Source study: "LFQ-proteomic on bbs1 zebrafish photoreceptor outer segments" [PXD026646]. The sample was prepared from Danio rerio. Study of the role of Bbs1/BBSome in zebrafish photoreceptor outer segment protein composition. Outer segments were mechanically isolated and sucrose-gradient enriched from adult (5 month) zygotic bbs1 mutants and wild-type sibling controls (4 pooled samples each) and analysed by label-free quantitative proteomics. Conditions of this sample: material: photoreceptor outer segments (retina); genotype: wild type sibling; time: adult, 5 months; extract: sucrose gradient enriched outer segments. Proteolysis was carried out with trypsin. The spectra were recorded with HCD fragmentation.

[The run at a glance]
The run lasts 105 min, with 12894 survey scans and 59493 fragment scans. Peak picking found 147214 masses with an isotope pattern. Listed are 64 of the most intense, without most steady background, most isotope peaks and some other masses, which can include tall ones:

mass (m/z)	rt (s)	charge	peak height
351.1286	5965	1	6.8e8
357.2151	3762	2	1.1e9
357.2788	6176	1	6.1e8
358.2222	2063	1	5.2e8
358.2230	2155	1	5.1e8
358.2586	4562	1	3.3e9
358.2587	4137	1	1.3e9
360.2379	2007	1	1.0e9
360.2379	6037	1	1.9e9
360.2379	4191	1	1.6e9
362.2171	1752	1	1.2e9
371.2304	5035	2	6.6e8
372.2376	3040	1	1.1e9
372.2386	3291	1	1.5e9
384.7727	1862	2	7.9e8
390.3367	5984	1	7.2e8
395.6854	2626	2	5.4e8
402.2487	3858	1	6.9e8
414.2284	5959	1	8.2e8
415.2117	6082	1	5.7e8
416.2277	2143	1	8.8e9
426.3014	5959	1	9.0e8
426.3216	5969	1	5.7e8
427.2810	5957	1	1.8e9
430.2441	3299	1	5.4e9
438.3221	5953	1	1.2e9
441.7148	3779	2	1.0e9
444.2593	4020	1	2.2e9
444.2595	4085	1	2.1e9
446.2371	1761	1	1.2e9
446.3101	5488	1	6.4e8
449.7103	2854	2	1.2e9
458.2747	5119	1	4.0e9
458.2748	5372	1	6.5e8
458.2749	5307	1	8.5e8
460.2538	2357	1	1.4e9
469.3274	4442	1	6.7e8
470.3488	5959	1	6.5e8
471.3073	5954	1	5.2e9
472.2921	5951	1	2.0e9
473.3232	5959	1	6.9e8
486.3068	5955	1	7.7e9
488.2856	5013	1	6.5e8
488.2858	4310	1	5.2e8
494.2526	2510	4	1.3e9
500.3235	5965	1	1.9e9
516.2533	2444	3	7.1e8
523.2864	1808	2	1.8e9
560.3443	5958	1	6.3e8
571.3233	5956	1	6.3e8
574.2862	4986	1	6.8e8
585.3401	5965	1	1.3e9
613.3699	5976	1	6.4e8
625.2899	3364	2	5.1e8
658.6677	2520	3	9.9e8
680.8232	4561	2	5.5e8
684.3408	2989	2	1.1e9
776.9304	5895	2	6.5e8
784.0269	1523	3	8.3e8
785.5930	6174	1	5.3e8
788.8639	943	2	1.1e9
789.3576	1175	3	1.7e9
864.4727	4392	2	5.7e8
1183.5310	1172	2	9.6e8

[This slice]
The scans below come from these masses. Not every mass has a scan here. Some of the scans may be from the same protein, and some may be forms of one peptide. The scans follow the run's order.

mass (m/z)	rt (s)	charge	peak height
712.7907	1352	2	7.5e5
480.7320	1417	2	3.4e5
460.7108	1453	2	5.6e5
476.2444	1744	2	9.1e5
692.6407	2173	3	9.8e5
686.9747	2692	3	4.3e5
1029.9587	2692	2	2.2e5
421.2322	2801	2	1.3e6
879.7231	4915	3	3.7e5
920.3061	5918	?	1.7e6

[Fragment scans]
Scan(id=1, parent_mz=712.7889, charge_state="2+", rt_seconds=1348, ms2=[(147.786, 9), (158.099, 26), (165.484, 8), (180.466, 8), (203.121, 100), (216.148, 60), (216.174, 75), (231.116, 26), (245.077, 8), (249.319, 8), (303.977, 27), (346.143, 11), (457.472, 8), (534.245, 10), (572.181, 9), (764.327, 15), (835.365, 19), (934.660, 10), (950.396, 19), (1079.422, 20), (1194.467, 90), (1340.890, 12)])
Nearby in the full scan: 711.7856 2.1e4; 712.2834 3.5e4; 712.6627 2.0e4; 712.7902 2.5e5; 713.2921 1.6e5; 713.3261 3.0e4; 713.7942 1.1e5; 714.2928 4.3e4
Peak annotations:
a2: 203.121
b2: 231.116
DE internal: 245.077
b3: 346.143
y4: 534.245
y6: 764.327
y7: 835.365
y8: 950.396
y9: 1079.422
y10: 1194.467
Top hit: MVDEDATEEEEK
Reliability: very high, 99%
Could also be: none close
Source protein: Complexin-4a (cplx4a, Q08BK6)

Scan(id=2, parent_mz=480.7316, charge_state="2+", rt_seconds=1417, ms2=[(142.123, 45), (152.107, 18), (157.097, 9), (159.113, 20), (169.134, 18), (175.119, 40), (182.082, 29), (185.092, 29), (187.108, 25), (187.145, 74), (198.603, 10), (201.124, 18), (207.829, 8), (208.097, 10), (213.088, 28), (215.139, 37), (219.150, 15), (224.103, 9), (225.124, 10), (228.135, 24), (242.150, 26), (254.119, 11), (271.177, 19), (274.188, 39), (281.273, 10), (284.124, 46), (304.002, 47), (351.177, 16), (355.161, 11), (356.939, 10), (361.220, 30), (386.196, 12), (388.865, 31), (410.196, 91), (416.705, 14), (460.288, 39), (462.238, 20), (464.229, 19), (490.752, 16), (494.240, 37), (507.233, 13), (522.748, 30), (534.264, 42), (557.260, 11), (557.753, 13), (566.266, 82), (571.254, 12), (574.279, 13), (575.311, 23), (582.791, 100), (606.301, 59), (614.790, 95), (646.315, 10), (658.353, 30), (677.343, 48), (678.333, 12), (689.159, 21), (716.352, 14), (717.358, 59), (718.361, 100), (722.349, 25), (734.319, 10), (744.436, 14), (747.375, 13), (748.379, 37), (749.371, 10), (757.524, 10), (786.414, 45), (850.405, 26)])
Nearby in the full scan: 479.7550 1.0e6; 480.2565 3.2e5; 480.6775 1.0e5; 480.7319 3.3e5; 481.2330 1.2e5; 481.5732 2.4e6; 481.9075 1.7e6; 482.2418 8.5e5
Peak annotations:
y1: 175.119
a2: 185.092
b2: 213.088
b3: 284.124
b4: 355.161
y4: 464.229
y6: 606.301
y7: 677.343
y8: 748.379
Top hit: DPAAAAGMTR
Reliability: very high, 99%
Could also be: none close
Source protein: Complexin-4a (cplx4a, Q08BK6)
Probable co-eluting peptide: LTPSGHQM[Oxidation]DVSVR (3+), giving b2 215.139, y2 274.188, y3 361.220, y4 460.288, y6 722.349, y7 850.405

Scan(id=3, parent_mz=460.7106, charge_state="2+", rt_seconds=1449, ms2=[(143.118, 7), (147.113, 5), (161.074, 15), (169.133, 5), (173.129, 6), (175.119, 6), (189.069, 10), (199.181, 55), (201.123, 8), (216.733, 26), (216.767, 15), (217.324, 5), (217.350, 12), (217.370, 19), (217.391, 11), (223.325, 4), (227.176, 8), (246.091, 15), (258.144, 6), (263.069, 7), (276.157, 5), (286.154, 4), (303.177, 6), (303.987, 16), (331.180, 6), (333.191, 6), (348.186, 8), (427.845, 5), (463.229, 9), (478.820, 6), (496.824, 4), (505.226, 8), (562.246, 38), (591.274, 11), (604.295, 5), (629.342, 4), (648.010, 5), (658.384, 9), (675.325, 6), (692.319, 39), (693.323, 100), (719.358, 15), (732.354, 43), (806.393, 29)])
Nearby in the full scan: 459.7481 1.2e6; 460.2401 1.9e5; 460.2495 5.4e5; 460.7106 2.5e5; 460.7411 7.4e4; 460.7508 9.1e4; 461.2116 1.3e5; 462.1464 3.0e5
Peak annotations:
y1: 147.113
a2: 161.074
b2: 189.069
b3: 246.091
y2-H2O: 258.144
y2: 276.157
y5: 505.226
y6: 562.246
y7: 675.325
y8: 732.354
Top hit: GMGLGGGDEK
Reliability: very high, 99%
Could also be: none close
Source protein: Complexin-4a (cplx4a, Q08BK6)

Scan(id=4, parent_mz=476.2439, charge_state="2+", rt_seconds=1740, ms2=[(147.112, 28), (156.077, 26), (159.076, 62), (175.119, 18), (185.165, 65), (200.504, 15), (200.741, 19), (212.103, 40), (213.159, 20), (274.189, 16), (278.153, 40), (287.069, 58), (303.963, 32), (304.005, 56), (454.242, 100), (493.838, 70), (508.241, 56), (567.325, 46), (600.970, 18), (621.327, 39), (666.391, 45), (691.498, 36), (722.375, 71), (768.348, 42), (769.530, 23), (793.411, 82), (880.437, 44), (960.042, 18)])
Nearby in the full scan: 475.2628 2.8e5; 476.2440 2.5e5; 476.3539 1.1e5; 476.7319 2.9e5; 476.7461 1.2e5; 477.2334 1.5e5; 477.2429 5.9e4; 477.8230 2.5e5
Peak annotations:
y1: 147.112
b2: 159.076
b3-H2O: 212.103
y2: 278.153
y4: 508.241
y5: 621.327
y6: 722.375
y7: 793.411
y8: 880.437
Top hit: ASATLTEMK
Reliability: very high, 99%
Could also be: none close
Source protein: Complexin-4a (cplx4a, Q08BK6)

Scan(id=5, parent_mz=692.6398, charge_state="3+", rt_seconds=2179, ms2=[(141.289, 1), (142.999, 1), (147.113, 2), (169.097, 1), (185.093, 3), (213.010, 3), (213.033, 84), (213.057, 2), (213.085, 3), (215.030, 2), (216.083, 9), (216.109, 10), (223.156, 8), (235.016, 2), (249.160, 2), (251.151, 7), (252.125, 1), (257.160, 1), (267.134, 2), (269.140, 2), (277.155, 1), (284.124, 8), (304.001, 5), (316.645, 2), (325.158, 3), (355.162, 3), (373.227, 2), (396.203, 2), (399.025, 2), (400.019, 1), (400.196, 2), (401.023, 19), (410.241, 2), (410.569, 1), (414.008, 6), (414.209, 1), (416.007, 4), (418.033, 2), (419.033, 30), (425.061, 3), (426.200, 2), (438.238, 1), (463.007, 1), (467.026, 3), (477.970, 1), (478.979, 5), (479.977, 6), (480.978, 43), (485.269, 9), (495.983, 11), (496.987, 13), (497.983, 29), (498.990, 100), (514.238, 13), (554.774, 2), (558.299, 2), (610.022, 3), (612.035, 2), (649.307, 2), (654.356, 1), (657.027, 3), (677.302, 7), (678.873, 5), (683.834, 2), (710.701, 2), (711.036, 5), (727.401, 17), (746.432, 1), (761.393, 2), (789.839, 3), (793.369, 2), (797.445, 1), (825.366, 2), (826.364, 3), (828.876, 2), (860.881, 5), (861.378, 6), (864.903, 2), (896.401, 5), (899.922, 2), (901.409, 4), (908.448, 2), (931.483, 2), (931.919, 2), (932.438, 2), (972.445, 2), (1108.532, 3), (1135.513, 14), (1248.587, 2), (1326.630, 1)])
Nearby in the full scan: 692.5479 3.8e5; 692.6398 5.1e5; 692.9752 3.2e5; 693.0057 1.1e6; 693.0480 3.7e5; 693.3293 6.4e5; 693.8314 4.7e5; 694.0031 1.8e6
Peak annotations:
y1: 147.113
a2: 185.093
b2: 213.085
y2-H2O: 257.160
b3: 284.124
b4: 355.162
b5: 426.200
y3: 438.238
y12^2+: 789.839
y13^2+: 825.366
y14-CH4SO^2+: 828.876
y14^2+: 860.881
y14^2+ 13C: 861.378
y15^2+: 896.401
y16-CH4SO^2+: 899.922
y16^2+: 931.919
Top hit: DPAAAAGM[Oxidation]TREEYEEYQK via the M+1 peak
Reliability: high, 90%
Could also be: none close
Source protein: Complexin-4a (cplx4a, Q08BK6)

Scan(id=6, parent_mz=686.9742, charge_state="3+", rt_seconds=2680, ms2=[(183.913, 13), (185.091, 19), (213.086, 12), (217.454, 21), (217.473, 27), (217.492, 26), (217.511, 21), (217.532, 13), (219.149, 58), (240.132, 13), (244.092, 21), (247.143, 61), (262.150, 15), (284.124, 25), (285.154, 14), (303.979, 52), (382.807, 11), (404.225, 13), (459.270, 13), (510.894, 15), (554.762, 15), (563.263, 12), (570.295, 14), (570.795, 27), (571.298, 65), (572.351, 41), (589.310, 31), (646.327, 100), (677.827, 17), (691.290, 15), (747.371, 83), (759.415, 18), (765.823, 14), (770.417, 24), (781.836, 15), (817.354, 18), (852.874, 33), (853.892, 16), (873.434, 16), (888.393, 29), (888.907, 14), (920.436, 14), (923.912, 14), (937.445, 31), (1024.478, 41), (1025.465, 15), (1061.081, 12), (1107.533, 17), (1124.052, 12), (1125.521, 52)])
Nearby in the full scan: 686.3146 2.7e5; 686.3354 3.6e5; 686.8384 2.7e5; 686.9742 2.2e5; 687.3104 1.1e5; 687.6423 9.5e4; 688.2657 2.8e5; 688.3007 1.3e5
Peak annotations:
a2: 185.091
b2: 213.086
b3: 284.124
y12^2+: 781.836
y13^2+: 817.354
y14^2+: 852.874
y15^2+: 888.393
y16^2+: 923.912
Top hit: DPAAAAGMTREEYEEYQK
Reliability: high, 90%
Could also be: none close
Source protein: Complexin-4a (cplx4a, Q08BK6)

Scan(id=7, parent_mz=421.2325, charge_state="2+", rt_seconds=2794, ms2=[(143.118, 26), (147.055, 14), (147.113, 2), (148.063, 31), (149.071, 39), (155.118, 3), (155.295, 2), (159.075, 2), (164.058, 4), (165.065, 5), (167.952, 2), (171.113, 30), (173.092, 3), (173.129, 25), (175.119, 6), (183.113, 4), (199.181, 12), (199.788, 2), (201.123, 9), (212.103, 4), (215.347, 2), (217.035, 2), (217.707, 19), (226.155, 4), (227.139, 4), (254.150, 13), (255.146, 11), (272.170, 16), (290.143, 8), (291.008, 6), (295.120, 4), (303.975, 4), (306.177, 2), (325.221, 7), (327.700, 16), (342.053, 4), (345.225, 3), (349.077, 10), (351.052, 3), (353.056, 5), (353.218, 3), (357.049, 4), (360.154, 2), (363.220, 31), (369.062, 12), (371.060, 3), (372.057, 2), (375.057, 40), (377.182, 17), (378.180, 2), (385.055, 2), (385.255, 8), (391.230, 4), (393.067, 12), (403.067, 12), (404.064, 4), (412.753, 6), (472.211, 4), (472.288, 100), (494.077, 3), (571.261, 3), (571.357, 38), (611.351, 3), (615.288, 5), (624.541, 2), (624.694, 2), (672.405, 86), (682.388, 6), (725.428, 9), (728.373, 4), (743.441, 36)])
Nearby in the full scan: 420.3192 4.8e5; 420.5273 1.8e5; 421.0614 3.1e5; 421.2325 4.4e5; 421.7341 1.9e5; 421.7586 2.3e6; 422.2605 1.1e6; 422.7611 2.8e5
Peak annotations: none
Top hit: none found
Seems to contain ions of: VATVSLPR (2+), giving b2 171.113, y1 175.119, y2 272.170, y3 385.255, y4 472.288, y5 571.357, y6 672.405, y7 743.441

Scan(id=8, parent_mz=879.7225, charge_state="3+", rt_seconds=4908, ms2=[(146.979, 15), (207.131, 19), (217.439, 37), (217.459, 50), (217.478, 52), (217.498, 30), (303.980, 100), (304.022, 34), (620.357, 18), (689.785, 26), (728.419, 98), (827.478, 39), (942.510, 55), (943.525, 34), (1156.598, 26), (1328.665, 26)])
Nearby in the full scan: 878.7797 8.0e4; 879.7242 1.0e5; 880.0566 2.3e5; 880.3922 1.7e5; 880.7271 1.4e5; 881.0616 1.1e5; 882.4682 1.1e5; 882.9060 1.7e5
Peak annotations:
y6: 728.419
y7: 827.478
y8: 942.510
y10: 1156.598
y12: 1328.665
Top hit: SEQDENM[Oxidation]LQM[Oxidation]AGDDVDVPEELLK
Reliability: low, 60%
Could also be: none close
Source protein: Complexin-4a (cplx4a, Q08BK6), if the peptide is right

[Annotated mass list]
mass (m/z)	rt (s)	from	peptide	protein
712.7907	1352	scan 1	MVDEDATEEEEK	cplx4a
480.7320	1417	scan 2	DPAAAAGMTR	cplx4a
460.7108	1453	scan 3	GMGLGGGDEK	cplx4a
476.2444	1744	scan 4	ASATLTEMK	cplx4a
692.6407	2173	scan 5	DPAAAAGM[Oxidation]TREEYEEYQK via the M+1 peak	cplx4a
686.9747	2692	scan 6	DPAAAAGMTREEYEEYQK	cplx4a
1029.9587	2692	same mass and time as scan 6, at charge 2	DPAAAAGMTREEYEEYQK	cplx4a
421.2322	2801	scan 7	unknown	-
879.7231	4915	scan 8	SEQDENM[Oxidation]LQM[Oxidation]AGDDVDVPEELLK (uncertain)	cplx4a, if the peptide is right
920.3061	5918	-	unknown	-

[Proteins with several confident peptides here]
- Scans 1, 2, 3, 4, 5 and 6: 5 peptides of Complexin-4a (cplx4a, Q08BK6). These scans cover residues 15-24, 32-49, 108-119 and 141-149 of its 159 residues. Scan 8 may belong here too.